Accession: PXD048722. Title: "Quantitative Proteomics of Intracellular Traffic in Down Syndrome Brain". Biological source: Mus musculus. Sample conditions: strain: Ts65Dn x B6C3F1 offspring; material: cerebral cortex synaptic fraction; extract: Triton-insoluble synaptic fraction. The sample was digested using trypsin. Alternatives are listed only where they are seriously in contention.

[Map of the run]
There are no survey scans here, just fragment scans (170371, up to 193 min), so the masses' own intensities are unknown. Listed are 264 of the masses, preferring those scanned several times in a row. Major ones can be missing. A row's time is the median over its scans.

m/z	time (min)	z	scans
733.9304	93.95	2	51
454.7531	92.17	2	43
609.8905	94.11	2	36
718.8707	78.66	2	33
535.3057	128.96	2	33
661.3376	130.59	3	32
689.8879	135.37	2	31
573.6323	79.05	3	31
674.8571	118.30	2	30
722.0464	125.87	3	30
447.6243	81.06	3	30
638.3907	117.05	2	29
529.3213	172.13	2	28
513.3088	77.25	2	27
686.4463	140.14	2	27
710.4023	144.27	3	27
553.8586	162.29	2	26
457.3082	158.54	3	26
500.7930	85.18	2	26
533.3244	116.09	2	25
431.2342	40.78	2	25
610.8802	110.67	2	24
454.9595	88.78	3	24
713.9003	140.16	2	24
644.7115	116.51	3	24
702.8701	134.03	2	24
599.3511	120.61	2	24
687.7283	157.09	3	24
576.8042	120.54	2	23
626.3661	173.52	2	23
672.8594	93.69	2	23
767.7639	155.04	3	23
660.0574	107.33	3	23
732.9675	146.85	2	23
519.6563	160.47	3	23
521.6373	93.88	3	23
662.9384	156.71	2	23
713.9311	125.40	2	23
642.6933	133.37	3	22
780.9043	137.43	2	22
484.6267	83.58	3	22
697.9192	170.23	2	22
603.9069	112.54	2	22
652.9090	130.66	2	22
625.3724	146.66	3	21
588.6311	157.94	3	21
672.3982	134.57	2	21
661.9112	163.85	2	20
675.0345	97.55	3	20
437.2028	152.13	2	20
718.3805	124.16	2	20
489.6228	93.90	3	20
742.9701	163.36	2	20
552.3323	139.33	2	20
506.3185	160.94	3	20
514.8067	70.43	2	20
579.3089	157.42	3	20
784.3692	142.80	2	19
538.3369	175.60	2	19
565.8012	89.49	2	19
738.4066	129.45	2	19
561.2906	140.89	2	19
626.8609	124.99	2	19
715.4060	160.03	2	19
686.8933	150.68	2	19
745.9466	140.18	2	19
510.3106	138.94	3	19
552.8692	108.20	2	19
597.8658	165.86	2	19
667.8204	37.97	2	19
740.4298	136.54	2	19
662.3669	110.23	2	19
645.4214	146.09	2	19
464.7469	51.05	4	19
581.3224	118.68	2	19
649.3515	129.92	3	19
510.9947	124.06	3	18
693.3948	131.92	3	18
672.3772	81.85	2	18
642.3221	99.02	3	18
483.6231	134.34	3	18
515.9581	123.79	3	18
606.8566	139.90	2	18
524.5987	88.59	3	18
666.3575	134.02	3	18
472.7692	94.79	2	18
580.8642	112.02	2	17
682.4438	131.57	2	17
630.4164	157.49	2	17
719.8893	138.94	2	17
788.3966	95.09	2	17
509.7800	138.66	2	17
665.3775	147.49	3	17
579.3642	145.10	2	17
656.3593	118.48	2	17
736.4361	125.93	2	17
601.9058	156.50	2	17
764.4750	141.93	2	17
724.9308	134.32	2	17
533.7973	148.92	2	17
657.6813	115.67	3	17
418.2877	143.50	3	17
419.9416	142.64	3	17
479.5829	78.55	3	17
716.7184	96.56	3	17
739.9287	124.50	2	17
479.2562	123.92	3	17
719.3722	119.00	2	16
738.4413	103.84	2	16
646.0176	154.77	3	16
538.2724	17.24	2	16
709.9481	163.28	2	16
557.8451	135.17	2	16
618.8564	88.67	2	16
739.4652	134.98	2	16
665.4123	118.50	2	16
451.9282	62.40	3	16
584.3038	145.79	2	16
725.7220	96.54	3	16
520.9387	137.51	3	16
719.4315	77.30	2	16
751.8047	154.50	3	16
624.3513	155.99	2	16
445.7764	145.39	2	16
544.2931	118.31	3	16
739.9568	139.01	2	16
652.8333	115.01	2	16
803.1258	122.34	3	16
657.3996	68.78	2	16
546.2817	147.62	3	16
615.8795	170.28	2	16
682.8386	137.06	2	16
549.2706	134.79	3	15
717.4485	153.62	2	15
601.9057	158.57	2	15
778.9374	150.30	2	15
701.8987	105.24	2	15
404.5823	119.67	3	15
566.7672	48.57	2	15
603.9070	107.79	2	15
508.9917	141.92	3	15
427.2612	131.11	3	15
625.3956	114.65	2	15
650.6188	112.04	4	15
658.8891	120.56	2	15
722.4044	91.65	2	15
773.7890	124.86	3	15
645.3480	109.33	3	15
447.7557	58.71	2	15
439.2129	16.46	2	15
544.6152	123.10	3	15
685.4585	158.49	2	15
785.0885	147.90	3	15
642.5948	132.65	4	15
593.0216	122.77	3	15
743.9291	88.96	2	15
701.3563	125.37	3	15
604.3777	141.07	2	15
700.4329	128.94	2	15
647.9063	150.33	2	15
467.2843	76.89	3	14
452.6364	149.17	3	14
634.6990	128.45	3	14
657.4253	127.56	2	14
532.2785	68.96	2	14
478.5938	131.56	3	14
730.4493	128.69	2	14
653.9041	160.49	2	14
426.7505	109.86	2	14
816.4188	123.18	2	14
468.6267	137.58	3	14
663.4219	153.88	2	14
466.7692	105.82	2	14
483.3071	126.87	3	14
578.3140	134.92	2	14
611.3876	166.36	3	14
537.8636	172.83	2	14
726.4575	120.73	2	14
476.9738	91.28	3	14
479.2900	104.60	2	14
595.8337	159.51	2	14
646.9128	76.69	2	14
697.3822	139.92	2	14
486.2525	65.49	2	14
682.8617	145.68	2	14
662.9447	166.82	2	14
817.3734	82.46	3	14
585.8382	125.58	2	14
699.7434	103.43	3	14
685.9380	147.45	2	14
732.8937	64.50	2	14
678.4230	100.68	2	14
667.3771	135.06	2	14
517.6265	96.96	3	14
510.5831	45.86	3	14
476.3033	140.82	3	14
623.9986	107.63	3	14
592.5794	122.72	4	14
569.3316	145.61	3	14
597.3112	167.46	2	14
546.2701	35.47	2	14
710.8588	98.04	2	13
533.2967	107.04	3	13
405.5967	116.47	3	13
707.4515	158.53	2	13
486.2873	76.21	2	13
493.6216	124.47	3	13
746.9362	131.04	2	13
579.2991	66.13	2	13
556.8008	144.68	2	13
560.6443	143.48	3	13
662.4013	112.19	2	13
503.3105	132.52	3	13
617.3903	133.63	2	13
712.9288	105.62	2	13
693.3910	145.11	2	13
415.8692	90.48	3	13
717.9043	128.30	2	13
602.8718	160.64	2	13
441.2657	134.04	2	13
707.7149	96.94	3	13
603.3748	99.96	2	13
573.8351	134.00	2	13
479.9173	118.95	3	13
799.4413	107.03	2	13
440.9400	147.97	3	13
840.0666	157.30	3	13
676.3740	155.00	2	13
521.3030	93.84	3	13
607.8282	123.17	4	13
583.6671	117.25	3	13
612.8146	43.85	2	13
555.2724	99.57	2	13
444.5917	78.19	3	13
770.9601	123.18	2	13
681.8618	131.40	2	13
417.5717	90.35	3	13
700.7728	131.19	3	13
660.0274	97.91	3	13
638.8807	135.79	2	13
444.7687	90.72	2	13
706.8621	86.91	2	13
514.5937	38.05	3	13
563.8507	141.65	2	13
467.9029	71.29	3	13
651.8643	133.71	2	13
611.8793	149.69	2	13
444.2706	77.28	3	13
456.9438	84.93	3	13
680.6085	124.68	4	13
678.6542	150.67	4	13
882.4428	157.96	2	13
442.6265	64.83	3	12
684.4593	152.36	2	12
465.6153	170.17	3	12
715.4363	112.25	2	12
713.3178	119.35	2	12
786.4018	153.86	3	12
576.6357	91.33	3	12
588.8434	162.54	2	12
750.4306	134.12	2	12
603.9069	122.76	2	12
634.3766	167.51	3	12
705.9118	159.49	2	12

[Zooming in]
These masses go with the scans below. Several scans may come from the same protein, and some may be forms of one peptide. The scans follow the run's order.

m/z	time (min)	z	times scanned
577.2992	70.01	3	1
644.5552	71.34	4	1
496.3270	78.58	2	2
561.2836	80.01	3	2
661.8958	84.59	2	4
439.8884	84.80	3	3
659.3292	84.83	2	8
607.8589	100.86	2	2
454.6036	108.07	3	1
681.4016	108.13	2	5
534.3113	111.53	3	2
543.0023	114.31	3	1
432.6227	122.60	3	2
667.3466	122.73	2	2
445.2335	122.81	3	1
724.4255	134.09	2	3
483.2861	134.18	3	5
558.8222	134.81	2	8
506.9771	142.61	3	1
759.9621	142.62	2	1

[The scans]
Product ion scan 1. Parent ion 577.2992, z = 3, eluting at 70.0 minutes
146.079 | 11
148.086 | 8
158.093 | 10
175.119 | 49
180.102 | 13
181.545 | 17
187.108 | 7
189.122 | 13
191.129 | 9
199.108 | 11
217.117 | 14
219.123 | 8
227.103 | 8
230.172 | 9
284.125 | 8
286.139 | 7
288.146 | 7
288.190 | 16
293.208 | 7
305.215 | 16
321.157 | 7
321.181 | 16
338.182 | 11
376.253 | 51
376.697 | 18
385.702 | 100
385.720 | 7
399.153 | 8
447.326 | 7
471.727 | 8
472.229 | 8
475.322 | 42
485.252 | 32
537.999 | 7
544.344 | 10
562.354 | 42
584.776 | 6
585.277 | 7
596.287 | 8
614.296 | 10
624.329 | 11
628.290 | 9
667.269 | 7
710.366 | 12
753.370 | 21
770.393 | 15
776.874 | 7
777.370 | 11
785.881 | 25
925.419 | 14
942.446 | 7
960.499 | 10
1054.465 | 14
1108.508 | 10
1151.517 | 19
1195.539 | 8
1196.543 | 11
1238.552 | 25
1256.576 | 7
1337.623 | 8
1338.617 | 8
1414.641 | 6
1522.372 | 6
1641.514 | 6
Ion assignments: 175.119: y1 | 338.182: y2 | 485.252: y3 | 321.181: y4(2+) | 770.393: y5 | 385.702: y5(2+) | 942.446: y7 | 471.727: y7(2+) | 584.776: y9(2+) | 628.290: y10(2+) | 376.253: b1 | 475.322: b2 | 562.354: b3 | 960.499: b7 | 158.093: y1-NH3 | 321.157: y2-NH3 | 624.329: y4-NH3 | 753.370: y5-NH3 | 376.697: y5-H2O(2+) | 925.419: y7-NH3 | 1054.465: y8-NH3 | 1151.517: y9-NH3 | 1238.552: y10-NH3 | 1337.623: y11-NH3 | 544.344: b3-H2O | 447.326: a2 | 187.108: int VS | 199.108: int PE-CO | 227.103: int PE | 284.125: int PEG | 399.153: int PEGD | 596.287: int ERFY | 305.215: tag ion | 472.229: y7(2+) iso1 | 585.277: y9(2+) iso1 | 1338.617: y11-NH3 iso1
First choice: (tmtpro)-AVSPEGDERFYR [0.99]

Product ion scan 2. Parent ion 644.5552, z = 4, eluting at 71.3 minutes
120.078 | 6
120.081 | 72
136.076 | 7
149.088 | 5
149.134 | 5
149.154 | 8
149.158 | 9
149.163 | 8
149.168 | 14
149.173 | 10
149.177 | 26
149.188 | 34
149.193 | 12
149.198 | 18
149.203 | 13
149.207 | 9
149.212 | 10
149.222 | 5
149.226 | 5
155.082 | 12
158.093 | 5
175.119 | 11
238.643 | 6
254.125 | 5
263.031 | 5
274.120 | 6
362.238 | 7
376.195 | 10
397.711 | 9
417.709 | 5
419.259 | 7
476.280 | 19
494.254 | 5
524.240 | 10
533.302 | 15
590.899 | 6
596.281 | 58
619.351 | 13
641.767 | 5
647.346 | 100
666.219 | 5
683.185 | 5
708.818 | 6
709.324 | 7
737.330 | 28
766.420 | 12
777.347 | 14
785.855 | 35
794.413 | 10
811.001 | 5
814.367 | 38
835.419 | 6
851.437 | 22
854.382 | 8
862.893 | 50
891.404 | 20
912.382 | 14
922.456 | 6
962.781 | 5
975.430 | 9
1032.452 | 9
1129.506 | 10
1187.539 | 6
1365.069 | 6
Ion assignments: 175.119: y1 | 376.195: y4 | 596.281: y6 | 912.382: y10 | 708.818: y14(2+) | 737.330: y15(2+) | 785.855: y16(2+) | 524.240: y16(3+) | 814.367: y17(2+) | 862.893: y18(2+) | 891.404: y19(2+) | 362.238: b1 | 419.259: b2 | 476.280: b3 | 533.302: b4 | 647.346: b5 | 794.413: b6 | 851.437: b7 | 158.093: y1-NH3 | 777.347: y16-NH3(2+) | 854.382: y18-NH3(2+) | 619.351: a5 | 766.420: a6 | 155.082: int GP | 120.081: imm F | 136.076: imm Y | 709.324: y14(2+) iso1
First choice: (tmtpro)-GGGGNFGPGPGSNFRGGSDGYGSGR [0.99]

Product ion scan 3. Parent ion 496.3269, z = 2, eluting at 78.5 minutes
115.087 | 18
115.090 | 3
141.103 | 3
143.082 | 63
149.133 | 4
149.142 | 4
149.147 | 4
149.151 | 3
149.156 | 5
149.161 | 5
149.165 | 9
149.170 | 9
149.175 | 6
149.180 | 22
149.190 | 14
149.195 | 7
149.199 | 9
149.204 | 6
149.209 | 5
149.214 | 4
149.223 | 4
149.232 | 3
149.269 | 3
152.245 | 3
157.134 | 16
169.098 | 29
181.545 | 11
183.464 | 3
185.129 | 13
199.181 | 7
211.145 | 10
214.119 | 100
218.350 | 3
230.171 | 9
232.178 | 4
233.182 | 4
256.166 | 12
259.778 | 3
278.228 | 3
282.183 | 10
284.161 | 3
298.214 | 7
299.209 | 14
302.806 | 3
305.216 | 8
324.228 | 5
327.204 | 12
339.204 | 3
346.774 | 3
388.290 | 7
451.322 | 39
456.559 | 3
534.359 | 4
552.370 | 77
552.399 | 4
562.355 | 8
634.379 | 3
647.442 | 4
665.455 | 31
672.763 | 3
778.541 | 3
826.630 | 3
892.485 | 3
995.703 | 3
Ion assignments: 451.322: y1 | 552.370: y2 | 665.455: y3 | 778.541: y4 | 143.082: b2 | 214.119: b3 | 327.204: b4 | 534.359: y2-H2O | 647.442: y3-H2O | 115.087: a2 | 299.209: a4 | 157.134: int AL-CO | 185.129: int AL | 256.166: int AAL | 298.214: int ALL | 305.216: tag ion
First choice: AAALLTK(tmtpro) [0.98]

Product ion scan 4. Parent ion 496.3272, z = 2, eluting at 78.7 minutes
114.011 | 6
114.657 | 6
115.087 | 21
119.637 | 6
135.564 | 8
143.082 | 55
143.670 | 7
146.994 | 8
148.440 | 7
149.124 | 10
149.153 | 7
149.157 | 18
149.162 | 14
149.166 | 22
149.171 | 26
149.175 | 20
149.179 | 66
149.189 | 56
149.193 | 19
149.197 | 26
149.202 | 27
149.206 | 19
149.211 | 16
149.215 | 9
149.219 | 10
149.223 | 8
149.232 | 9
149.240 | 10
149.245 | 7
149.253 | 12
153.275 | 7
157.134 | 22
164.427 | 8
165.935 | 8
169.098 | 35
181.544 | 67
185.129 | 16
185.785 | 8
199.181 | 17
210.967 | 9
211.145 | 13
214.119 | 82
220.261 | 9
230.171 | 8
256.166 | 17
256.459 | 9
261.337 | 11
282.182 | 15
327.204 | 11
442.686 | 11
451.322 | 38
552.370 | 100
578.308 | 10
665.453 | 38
Same precursor as scan 3 and at about the same time. Recurring here: scan 3's b2, b3, b4, y1, y2 and y3.
Ion assignments: 451.322: y1 | 552.370: y2 | 665.453: y3 | 143.082: b2 | 214.119: b3 | 327.204: b4 | 115.087: a2 | 256.166: int AAL
First choice: AAALLTK(tmtpro) [0.95]

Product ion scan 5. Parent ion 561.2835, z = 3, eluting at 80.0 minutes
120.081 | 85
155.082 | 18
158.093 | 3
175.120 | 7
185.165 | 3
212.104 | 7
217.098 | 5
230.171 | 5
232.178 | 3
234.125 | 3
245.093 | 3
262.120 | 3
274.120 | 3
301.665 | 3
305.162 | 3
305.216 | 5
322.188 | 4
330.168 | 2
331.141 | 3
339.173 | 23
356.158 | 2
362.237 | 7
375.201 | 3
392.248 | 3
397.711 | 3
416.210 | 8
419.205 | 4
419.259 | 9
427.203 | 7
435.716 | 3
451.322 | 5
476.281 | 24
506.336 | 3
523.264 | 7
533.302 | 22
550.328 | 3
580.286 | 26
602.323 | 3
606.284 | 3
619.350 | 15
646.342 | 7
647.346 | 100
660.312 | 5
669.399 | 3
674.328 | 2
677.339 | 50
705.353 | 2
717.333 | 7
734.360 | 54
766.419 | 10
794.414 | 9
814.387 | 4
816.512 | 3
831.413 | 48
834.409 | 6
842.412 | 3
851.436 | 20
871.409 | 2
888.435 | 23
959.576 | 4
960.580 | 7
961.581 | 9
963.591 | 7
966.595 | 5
Relative to scan 2, the neutral mass is about 893.36 Da lighter. Shared peaks include scan 2's b1, b2, b3, b4, b5, b6, b7 and y1. Shifted by that mass, divided by the ion's charge: that scan's y16(2+) to 339.173 (y6(2+) here), y18(2+) to 416.210 (y8(2+) here).
Ion assignments: 175.120: y1 | 322.188: y2 | 523.264: y4 | 580.286: y5 | 677.339: y6 | 339.173: y6(2+) | 734.360: y7 | 831.413: y8 | 416.210: y8(2+) | 888.435: y9 | 362.237: b1 | 419.259: b2 | 476.281: b3 | 533.302: b4 | 647.346: b5 | 794.414: b6 | 851.436: b7 | 158.093: y1-NH3 | 305.162: y2-NH3 | 419.205: y3-NH3 | 660.312: y6-NH3 | 330.168: y6-H2O(2+) | 717.333: y7-NH3 | 814.387: y8-NH3 | 871.409: y9-NH3 | 435.716: y9-H2O(2+) | 834.409: b7-NH3 | 619.350: a5 | 766.419: a6 | 155.082: int GP | 212.104: int GPG | 234.125: int NF-CO | 262.120: int NF | 356.158: int PGSN | 120.081: imm F | 305.216: tag ion
First choice: (tmtpro)-GGGGNFGPGPGSNFR [0.99]

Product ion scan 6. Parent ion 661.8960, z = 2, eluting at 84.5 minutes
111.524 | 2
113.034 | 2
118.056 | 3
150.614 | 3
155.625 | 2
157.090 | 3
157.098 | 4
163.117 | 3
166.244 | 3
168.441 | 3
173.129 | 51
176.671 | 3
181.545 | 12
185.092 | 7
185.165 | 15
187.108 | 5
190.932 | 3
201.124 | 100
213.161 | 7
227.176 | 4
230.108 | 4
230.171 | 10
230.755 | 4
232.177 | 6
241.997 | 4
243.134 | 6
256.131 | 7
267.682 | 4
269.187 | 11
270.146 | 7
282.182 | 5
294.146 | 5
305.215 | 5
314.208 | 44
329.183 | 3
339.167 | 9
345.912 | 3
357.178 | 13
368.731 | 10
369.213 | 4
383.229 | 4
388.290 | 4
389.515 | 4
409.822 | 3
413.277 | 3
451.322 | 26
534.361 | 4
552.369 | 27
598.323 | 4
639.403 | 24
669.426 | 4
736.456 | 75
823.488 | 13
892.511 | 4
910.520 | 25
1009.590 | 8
Ion assignments: 451.322: y1 | 552.369: y2 | 639.403: y3 | 736.456: y4 | 823.488: y5 | 910.520: y6 | 1009.590: y7 | 201.124: b2 | 314.208: b3 | 413.277: b4 | 534.361: y2-H2O | 892.511: y6-H2O | 173.129: a2 | 157.098: int SP-CO | 185.092: int SP | 185.165: int LV-CO | 187.108: int VS | 213.161: int LV | 227.176: int LL | 305.215: tag ion
First choice: SLLVSSPSTK(tmtpro) [0.99]

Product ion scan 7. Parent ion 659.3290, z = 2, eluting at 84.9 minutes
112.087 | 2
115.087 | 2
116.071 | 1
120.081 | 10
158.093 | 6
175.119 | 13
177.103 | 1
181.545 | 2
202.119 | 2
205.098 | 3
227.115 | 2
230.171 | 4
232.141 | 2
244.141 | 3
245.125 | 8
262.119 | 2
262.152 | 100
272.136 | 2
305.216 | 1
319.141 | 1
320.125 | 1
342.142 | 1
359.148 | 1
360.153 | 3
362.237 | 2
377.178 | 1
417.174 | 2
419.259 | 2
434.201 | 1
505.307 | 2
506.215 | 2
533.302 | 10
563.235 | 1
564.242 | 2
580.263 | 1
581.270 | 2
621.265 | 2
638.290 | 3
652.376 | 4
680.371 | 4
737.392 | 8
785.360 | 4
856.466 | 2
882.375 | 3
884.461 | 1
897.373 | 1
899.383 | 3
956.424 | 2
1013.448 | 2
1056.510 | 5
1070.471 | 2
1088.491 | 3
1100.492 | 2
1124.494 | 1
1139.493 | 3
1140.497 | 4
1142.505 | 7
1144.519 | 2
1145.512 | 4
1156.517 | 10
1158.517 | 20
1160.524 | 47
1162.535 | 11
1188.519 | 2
Ion assignments: 175.119: y1 | 262.152: y2 | 377.178: y3 | 434.201: y4 | 581.270: y5 | 638.290: y6 | 785.360: y7 | 956.424: y9 | 362.237: b1 | 419.259: b2 | 533.302: b3 | 680.371: b4 | 737.392: b5 | 884.461: b6 | 1056.510: b8 | 158.093: y1-NH3 | 244.141: y2-H2O | 245.125: y2-NH3 | 360.153: y3-NH3 | 417.174: y4-NH3 | 564.242: y5-NH3 | 621.265: y6-NH3 | 882.375: y8-NH3 | 505.307: a3 | 652.376: a4 | 856.466: a6 | 177.103: int FG-CO | 205.098: int FG | 262.119: int NF | 319.141: int GNF | 320.125: int FGD | 112.087: imm R-NH3 | 120.081: imm F | 305.216: tag ion
First choice: (tmtpro)-GGNFGFGDSR [0.99]

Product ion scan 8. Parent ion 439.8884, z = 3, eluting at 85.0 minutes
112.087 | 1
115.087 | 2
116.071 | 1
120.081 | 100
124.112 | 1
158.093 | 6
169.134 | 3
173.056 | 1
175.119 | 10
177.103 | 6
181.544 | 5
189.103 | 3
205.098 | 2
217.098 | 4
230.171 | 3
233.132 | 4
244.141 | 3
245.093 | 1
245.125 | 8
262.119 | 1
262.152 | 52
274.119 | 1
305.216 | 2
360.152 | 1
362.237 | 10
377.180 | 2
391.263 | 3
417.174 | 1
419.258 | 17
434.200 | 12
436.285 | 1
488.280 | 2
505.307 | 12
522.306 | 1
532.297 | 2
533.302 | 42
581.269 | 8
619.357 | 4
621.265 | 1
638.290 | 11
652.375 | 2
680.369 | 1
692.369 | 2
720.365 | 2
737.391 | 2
The same neutral mass as scan 7, in a different charge state and at about the same time. Recurring here: scan 7's b4, b5, y1, y2, y3, y4, y5 and y6.
Ion assignments: 175.119: y1 | 262.152: y2 | 377.180: y3 | 434.200: y4 | 581.269: y5 | 638.290: y6 | 362.237: b1 | 419.258: b2 | 533.302: b3 | 680.369: b4 | 737.391: b5 | 158.093: y1-NH3 | 244.141: y2-H2O | 245.125: y2-NH3 | 360.152: y3-NH3 | 417.174: y4-NH3 | 621.265: y6-NH3 | 720.365: b5-NH3 | 391.263: a2 | 505.307: a3 | 652.375: a4 | 173.056: int GD | 177.103: int FG-CO | 205.098: int FG | 262.119: int NF | 112.087: imm R-NH3 | 120.081: imm F | 305.216: tag ion
First choice: (tmtpro)-GGNFGFGDSR [0.99]

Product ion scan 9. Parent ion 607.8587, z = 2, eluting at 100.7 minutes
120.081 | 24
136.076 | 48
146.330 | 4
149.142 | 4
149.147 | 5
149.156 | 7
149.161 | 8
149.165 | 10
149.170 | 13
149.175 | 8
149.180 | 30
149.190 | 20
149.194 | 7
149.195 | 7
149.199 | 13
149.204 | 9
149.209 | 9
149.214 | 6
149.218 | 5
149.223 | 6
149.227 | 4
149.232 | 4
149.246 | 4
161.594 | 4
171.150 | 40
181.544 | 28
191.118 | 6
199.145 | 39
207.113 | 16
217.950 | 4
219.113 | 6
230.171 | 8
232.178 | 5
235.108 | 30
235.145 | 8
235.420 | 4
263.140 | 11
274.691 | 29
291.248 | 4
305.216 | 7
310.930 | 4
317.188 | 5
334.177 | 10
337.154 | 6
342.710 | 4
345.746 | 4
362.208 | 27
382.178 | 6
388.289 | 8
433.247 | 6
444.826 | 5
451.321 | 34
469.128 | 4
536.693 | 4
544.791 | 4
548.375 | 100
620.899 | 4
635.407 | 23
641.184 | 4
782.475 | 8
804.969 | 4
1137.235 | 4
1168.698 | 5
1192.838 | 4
Ion assignments: 451.321: y1 | 548.375: y2 | 635.407: y3 | 782.475: y4 | 199.145: b2 | 362.208: b3 | 433.247: b4 | 171.150: a2 | 191.118: int AF-CO | 207.113: int YA-CO | 219.113: int AF | 235.108: int YA | 235.145: int VY-CO | 263.140: int VY | 334.177: int VYA | 382.178: int YAF | 120.081: imm F | 136.076: imm Y | 305.216: tag ion
First choice: VVYAFSPK(tmtpro) [0.99]

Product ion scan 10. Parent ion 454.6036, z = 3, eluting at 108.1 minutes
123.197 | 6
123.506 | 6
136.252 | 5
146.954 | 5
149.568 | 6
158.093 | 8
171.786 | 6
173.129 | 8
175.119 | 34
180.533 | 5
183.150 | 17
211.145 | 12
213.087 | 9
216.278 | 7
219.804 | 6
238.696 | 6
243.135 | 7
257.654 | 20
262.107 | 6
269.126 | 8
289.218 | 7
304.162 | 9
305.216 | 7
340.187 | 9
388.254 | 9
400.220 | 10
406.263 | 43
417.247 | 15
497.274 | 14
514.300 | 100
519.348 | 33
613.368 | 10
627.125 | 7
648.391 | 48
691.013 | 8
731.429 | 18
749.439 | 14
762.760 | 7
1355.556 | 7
Ion assignments: 175.119: y1 | 304.162: y2 | 417.247: y3 | 514.300: y4 | 257.654: y4(2+) | 613.368: y5 | 406.263: b1 | 519.348: b2 | 648.391: b3 | 749.439: b4 | 158.093: y1-NH3 | 400.220: y3-NH3 | 497.274: y4-NH3 | 731.429: b4-H2O | 183.150: int PL-CO | 211.145: int PL | 243.135: int LE | 340.187: int PLE | 305.216: tag ion
First choice: (tmtpro)-TLETVPLER [0.99]

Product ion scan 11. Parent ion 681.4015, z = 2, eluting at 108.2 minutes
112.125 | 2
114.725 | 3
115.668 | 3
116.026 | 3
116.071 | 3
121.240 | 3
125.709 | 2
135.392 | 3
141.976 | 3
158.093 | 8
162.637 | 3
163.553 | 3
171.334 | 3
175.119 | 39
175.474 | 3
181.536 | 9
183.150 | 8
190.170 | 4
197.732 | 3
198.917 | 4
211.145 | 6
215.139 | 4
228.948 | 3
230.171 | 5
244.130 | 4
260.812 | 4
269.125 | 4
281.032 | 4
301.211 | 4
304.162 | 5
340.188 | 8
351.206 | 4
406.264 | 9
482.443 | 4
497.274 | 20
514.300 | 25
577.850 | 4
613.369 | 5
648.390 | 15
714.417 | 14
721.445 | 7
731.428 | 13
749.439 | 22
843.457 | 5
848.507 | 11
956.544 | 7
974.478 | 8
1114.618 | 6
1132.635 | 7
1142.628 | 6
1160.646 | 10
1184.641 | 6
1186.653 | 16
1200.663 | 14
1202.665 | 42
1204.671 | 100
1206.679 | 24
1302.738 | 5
The same neutral mass as scan 10, in a different charge state and at about the same time. Recurring here: scan 10's b1, b3, b4, y1, y2, y4 and y5.
Ion assignments: 175.119: y1 | 304.162: y2 | 514.300: y4 | 613.369: y5 | 714.417: y6 | 843.457: y7 | 956.544: y8 | 406.264: b1 | 648.390: b3 | 749.439: b4 | 848.507: b5 | 158.093: y1-NH3 | 497.274: y4-NH3 | 731.428: b4-H2O | 721.445: a4 | 340.188: int PLE
First choice: (tmtpro)-TLETVPLER [0.99]

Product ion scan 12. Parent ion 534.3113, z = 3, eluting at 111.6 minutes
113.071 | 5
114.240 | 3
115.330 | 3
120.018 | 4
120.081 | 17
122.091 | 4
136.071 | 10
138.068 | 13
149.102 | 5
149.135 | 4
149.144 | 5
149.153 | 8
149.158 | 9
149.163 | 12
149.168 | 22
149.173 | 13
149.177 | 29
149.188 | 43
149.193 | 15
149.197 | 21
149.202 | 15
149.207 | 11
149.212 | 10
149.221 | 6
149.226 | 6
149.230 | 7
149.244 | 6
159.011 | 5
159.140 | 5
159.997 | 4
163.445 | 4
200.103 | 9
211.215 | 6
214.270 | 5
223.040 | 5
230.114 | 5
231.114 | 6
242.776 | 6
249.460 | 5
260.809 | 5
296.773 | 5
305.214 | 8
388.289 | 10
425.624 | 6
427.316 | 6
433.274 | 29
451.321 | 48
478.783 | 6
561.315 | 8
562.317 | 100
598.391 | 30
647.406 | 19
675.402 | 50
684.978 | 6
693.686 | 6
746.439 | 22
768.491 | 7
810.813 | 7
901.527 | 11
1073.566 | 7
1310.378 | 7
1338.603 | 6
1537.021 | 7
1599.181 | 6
Ion assignments: 451.321: y1 | 598.391: y2 | 433.274: b1 | 562.317: b2 | 675.402: b3 | 746.439: b4 | 647.406: a3 | 120.081: imm F | 305.214: tag ion
First choice: (tmtpro)-QEIAQEFK(tmtpro) [0.90]

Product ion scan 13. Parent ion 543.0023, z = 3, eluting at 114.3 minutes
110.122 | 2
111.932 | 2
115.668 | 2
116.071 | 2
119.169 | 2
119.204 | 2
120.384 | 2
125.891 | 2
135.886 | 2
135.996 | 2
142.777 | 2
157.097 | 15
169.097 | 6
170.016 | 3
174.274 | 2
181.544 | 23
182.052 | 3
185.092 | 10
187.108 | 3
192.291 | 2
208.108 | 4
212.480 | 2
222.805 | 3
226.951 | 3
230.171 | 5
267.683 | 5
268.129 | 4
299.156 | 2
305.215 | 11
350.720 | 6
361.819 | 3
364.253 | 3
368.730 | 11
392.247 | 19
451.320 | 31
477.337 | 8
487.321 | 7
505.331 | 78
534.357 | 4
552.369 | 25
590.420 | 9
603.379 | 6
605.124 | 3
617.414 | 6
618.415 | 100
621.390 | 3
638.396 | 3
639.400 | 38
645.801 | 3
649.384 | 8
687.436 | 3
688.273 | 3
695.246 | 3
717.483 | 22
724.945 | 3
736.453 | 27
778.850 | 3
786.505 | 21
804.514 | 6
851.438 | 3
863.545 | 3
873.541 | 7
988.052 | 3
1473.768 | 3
Relative to scan 6, the neutral mass is about 304.21 Da heavier. The peaks in common include scan 6's y1, y2, y3 and y4. Moved by the same mass: that scan's b2 to 505.331, b3 to 618.415, b4 to 717.483.
Ion assignments: 451.320: y1 | 552.369: y2 | 639.400: y3 | 736.453: y4 | 368.730: y4(2+) | 392.247: b1 | 505.331: b2 | 618.415: b3 | 717.483: b4 | 804.514: b5 | 534.357: y2-H2O | 267.683: y2-H2O(2+) | 621.390: y3-H2O | 487.321: b2-H2O | 786.505: b5-H2O | 873.541: b6-H2O | 364.253: a1 | 477.337: a2 | 590.420: a3 | 157.097: int SP-CO | 169.097: int VS-H2O | 185.092: int SP | 187.108: int VS | 305.215: tag ion
First choice: (tmtpro)-SLLVSSPSTK(tmtpro) [0.99]

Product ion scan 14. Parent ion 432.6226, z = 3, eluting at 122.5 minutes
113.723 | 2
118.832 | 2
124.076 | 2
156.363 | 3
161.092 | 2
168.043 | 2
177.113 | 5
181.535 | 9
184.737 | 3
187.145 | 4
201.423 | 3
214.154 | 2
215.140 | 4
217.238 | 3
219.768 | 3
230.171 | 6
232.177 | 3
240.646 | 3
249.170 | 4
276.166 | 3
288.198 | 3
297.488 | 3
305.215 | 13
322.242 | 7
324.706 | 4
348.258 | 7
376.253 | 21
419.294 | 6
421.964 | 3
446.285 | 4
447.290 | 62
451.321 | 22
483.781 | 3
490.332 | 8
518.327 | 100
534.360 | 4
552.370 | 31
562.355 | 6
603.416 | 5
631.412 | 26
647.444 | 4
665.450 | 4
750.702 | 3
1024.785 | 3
Against scan 4, this peptide measures about 304.21 Da heavier. Recurring here: scan 4's y1, y2 and y3. Shifted by that mass: that scan's b2 to 447.290, b3 to 518.327, b4 to 631.412.
Ion assignments: 451.321: y1 | 552.370: y2 | 665.450: y3 | 376.253: b1 | 447.290: b2 | 518.327: b3 | 631.412: b4 | 534.360: y2-H2O | 647.444: y3-H2O | 348.258: a1 | 419.294: a2 | 490.332: a3 | 603.416: a4 | 187.145: int LT-CO | 215.140: int LT | 305.215: tag ion
First choice: (tmtpro)-AAALLTK(tmtpro) [0.99]

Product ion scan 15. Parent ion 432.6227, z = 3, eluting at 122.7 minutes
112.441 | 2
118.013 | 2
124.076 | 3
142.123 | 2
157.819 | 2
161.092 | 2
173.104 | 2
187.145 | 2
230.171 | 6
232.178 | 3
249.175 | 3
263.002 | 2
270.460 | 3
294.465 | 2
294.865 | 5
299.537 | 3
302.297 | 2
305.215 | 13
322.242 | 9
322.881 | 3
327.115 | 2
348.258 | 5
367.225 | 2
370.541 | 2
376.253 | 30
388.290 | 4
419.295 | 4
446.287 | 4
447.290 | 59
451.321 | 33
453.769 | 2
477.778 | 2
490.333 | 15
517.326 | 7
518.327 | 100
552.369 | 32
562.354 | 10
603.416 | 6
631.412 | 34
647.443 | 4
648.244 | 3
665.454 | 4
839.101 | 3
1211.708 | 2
Same precursor as scan 14 and at about the same time. The peaks in common include that scan's b1, b2, b3, b4, y1, y2 and y3.
Ion assignments: 451.321: y1 | 552.369: y2 | 665.454: y3 | 376.253: b1 | 447.290: b2 | 518.327: b3 | 631.412: b4 | 647.443: y3-H2O | 348.258: a1 | 419.295: a2 | 490.333: a3 | 603.416: a4 | 305.215: tag ion
First choice: (tmtpro)-AAALLTK(tmtpro) [0.99]

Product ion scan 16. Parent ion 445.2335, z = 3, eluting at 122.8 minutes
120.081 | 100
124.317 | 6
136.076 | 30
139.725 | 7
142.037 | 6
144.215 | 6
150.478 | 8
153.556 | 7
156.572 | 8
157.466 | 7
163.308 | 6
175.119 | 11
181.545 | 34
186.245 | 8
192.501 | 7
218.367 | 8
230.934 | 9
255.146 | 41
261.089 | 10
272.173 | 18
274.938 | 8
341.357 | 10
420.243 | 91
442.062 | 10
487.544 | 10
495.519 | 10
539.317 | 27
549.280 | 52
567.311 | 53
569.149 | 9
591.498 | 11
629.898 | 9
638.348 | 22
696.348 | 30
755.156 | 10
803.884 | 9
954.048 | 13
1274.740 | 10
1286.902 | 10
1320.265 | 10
Ion assignments: 175.119: y1 | 272.173: y2 | 549.280: y4 | 696.348: y5 | 420.243: b1 | 567.311: b2 | 638.348: b3 | 255.146: y2-NH3 | 539.317: a2 | 120.081: imm F | 136.076: imm Y
First choice: (tmtpro)-DFAFYNPR [0.99]

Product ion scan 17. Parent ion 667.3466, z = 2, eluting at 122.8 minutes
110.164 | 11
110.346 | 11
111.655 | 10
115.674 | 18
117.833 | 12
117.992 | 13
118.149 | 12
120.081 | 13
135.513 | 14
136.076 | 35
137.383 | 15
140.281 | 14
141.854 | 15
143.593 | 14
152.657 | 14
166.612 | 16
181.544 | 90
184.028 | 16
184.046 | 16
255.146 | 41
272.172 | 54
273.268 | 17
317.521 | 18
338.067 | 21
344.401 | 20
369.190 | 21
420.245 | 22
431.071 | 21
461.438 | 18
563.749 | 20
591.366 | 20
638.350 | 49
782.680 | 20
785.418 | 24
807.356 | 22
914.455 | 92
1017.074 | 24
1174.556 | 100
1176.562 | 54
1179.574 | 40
The same neutral mass as scan 16, at another charge and at about the same time. Recurring here: scan 16's b1, b3 and y2.
Ion assignments: 272.172: y2 | 914.455: y7 | 420.245: b1 | 638.350: b3 | 785.418: b4 | 255.146: y2-NH3 | 369.190: y3-NH3 | 120.081: imm F | 136.076: imm Y
First choice: (tmtpro)-DFAFYNPR [0.85]

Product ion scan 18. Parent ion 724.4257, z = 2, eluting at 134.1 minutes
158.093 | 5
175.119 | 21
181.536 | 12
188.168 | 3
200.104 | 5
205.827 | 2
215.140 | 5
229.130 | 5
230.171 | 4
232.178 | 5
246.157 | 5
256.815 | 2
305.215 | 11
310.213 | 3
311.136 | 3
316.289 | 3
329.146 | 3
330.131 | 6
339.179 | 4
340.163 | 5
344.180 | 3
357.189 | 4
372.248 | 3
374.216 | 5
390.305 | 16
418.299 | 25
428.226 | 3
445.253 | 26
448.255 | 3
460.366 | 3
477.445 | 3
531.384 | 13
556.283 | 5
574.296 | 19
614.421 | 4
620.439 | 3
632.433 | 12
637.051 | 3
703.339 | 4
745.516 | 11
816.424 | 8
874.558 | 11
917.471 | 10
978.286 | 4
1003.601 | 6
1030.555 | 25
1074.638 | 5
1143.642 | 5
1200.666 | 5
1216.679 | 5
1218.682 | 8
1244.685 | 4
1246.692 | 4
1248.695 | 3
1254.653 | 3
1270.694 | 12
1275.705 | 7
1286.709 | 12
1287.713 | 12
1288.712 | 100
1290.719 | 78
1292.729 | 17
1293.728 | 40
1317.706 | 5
Ion assignments: 175.119: y1 | 246.157: y2 | 374.216: y3 | 445.253: y4 | 574.296: y5 | 703.339: y6 | 816.424: y7 | 917.471: y8 | 1030.555: y9 | 418.299: b1 | 531.384: b2 | 632.433: b3 | 745.516: b4 | 874.558: b5 | 1003.601: b6 | 1074.638: b7 | 158.093: y1-NH3 | 229.130: y2-NH3 | 357.189: y3-NH3 | 428.226: y4-NH3 | 556.283: y5-H2O | 614.421: b3-H2O | 390.305: a1 | 311.136: int EAQ-H2O | 329.146: int EAQ | 330.131: int EEA | 344.180: int TLE | 305.215: tag ion
First choice: (tmtpro)-LLTLEEAQAR [0.99]

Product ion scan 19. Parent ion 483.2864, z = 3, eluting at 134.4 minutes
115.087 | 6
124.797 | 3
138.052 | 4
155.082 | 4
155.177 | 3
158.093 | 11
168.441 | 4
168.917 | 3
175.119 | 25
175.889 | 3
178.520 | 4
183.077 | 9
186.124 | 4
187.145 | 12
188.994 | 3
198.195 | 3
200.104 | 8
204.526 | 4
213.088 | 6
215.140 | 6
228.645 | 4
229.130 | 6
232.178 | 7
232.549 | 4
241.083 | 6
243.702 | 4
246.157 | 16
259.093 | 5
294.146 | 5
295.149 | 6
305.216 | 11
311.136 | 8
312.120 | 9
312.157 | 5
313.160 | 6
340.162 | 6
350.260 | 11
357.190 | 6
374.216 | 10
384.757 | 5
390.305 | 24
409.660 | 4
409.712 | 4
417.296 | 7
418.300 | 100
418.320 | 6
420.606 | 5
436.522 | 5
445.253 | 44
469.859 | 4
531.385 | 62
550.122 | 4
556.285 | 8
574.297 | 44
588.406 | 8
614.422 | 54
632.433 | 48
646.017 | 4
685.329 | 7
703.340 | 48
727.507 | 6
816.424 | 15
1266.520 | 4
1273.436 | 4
Same neutral mass as scan 18, in a different charge state and at about the same time. Recurring here: scan 18's b3, y1, y2, y3, y4, y5, y6 and y7.
Ion assignments: 175.119: y1 | 246.157: y2 | 374.216: y3 | 445.253: y4 | 574.297: y5 | 703.340: y6 | 816.424: y7 | 418.300: b1 | 531.385: b2 | 632.433: b3 | 158.093: y1-NH3 | 229.130: y2-NH3 | 357.190: y3-NH3 | 556.285: y5-H2O | 685.329: y6-H2O | 614.422: b3-H2O | 727.507: b4-H2O | 390.305: a1 | 187.145: int LT-CO | 200.104: int AQ | 215.140: int LT | 241.083: int EE-H2O | 259.093: int EE | 305.216: tag ion
First choice: (tmtpro)-LLTLEEAQAR [0.99]

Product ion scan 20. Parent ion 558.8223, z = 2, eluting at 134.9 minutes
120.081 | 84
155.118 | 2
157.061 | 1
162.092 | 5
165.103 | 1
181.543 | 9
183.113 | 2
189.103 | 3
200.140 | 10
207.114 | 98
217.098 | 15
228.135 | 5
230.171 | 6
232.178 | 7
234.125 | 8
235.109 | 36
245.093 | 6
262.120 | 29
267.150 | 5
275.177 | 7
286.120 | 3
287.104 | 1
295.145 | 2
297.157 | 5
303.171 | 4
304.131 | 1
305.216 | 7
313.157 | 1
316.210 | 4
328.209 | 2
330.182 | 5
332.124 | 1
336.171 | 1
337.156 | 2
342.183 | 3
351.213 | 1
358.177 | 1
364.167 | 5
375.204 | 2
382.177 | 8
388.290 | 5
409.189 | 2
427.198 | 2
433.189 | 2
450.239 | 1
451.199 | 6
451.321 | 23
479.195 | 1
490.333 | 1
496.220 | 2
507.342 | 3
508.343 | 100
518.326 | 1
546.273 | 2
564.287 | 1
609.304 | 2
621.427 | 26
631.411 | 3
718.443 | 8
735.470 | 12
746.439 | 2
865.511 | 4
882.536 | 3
Ion assignments: 451.321: y1 | 508.343: y2 | 621.427: y3 | 735.470: y4 | 882.536: y5 | 235.109: b2 | 382.177: b3 | 496.220: b4 | 609.304: b5 | 490.333: y2-H2O | 718.443: y4-NH3 | 865.511: y5-NH3 | 217.098: b2-H2O | 364.167: b3-H2O | 479.195: b4-NH3 | 207.114: a2 | 200.140: int NL-CO | 228.135: int NL | 234.125: int FN-CO | 262.120: int FN | 267.150: int FF-CO | 295.145: int FF | 375.204: int FNL | 409.189: int FFN | 120.081: imm F | 305.216: tag ion
First choice: SFFNLGK(tmtpro) [0.95]

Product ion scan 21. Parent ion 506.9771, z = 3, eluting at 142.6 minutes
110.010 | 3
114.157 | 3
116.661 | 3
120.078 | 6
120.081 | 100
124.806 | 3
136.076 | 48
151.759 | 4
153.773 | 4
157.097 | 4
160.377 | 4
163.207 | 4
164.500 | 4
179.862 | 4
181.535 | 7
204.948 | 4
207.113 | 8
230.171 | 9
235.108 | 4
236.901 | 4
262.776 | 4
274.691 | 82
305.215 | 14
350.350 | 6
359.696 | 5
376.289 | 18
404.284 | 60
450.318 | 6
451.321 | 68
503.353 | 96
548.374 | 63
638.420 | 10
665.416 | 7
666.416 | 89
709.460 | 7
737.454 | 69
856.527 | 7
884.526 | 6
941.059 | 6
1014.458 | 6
Relative to scan 9, the neutral mass is about 304.21 Da heavier. The peaks in common include scan 9's y1 and y2. Moved by the same mass: that scan's b2 to 503.353, b3 to 666.416, b4 to 737.454.
Ion assignments: 451.321: y1 | 548.374: y2 | 274.691: y2(2+) | 404.284: b1 | 503.353: b2 | 666.416: b3 | 737.454: b4 | 884.526: b5 | 376.289: a1 | 638.420: a3 | 709.460: a4 | 856.527: a5 | 207.113: int YA-CO | 235.108: int YA | 120.081: imm F | 136.076: imm Y | 305.215: tag ion
First choice: (tmtpro)-VVYAFSPK(tmtpro) [0.99]

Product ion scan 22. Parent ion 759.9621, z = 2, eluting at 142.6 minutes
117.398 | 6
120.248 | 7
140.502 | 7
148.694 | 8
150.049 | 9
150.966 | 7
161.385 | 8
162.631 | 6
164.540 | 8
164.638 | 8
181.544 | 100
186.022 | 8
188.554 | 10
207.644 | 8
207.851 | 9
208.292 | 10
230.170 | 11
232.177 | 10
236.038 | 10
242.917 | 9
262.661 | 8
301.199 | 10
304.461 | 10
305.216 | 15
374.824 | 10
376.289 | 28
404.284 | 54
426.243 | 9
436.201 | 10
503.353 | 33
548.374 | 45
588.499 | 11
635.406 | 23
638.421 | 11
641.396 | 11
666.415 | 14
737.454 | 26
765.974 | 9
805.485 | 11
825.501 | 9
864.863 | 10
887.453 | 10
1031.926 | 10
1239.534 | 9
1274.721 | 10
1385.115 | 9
The same neutral mass as scan 21, in a different charge state and at about the same time. Recurring here: scan 21's b1, b2, b3, b4 and y2.
Ion assignments: 548.374: y2 | 635.406: y3 | 404.284: b1 | 503.353: b2 | 666.415: b3 | 737.454: b4 | 376.289: a1 | 638.421: a3 | 305.216: tag ion
First choice: (tmtpro)-VVYAFSPK(tmtpro) [0.99]

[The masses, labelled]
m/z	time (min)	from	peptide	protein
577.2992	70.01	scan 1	(tmtpro)-AVSPEGDERFYR	Arhgap32
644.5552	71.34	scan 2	(tmtpro)-GGGGNFGPGPGSNFRGGSDGYGSGR	Hnrnpa2b1
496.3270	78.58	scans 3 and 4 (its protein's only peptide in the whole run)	AAALLTK(tmtpro)	Ubxn4 (rests on one peptide)
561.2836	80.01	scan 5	(tmtpro)-GGGGNFGPGPGSNFR	Hnrnpa2b1
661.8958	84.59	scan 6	SLLVSSPSTK(tmtpro)	Arhgap32
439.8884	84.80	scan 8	(tmtpro)-GGNFGFGDSR	Hnrnpa2b1
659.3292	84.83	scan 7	(tmtpro)-GGNFGFGDSR	Hnrnpa2b1
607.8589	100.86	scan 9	VVYAFSPK(tmtpro)	Arhgap32
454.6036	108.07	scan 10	(tmtpro)-TLETVPLER	Hnrnpa2b1
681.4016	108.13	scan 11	(tmtpro)-TLETVPLER	Hnrnpa2b1
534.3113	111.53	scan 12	(tmtpro)-QEIAQEFK(tmtpro)	Anxa5
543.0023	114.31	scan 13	(tmtpro)-SLLVSSPSTK(tmtpro)	Arhgap32
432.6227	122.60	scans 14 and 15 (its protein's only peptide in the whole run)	(tmtpro)-AAALLTK(tmtpro)	Ubxn4 (rests on one peptide)
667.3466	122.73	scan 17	(tmtpro)-DFAFYNPR	Arhgap32
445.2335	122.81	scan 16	(tmtpro)-DFAFYNPR	Arhgap32
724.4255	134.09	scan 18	(tmtpro)-LLTLEEAQAR	Arhgap32 (or a close relative)
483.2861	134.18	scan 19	(tmtpro)-LLTLEEAQAR	Arhgap32 (or a close relative)
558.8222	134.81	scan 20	SFFNLGK(tmtpro)	Arhgap32
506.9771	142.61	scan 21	(tmtpro)-VVYAFSPK(tmtpro)	Arhgap32
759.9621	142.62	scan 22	(tmtpro)-VVYAFSPK(tmtpro)	Arhgap32

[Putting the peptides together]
- Scans 1, 6, 9, 13, 16, 17, 18, 19, 20, 21 and 22: 6 peptides of Rho GTPase-activating protein 32 (Arhgap32, Q811P8). These scans cover residues 587-606, 662-668, 887-894, 1691-1698 and 1821-1832 of its 2089 residues. 1 of the peptides could also come from a close relative.
- Scans 2, 5, 7, 8, 10 and 11: 4 peptides of Heterogeneous nuclear ribonucleoproteins A2/B1 (Hnrnpa2b1, O88569). These scans cover residues 4-12 and 204-238 of its 353 residues.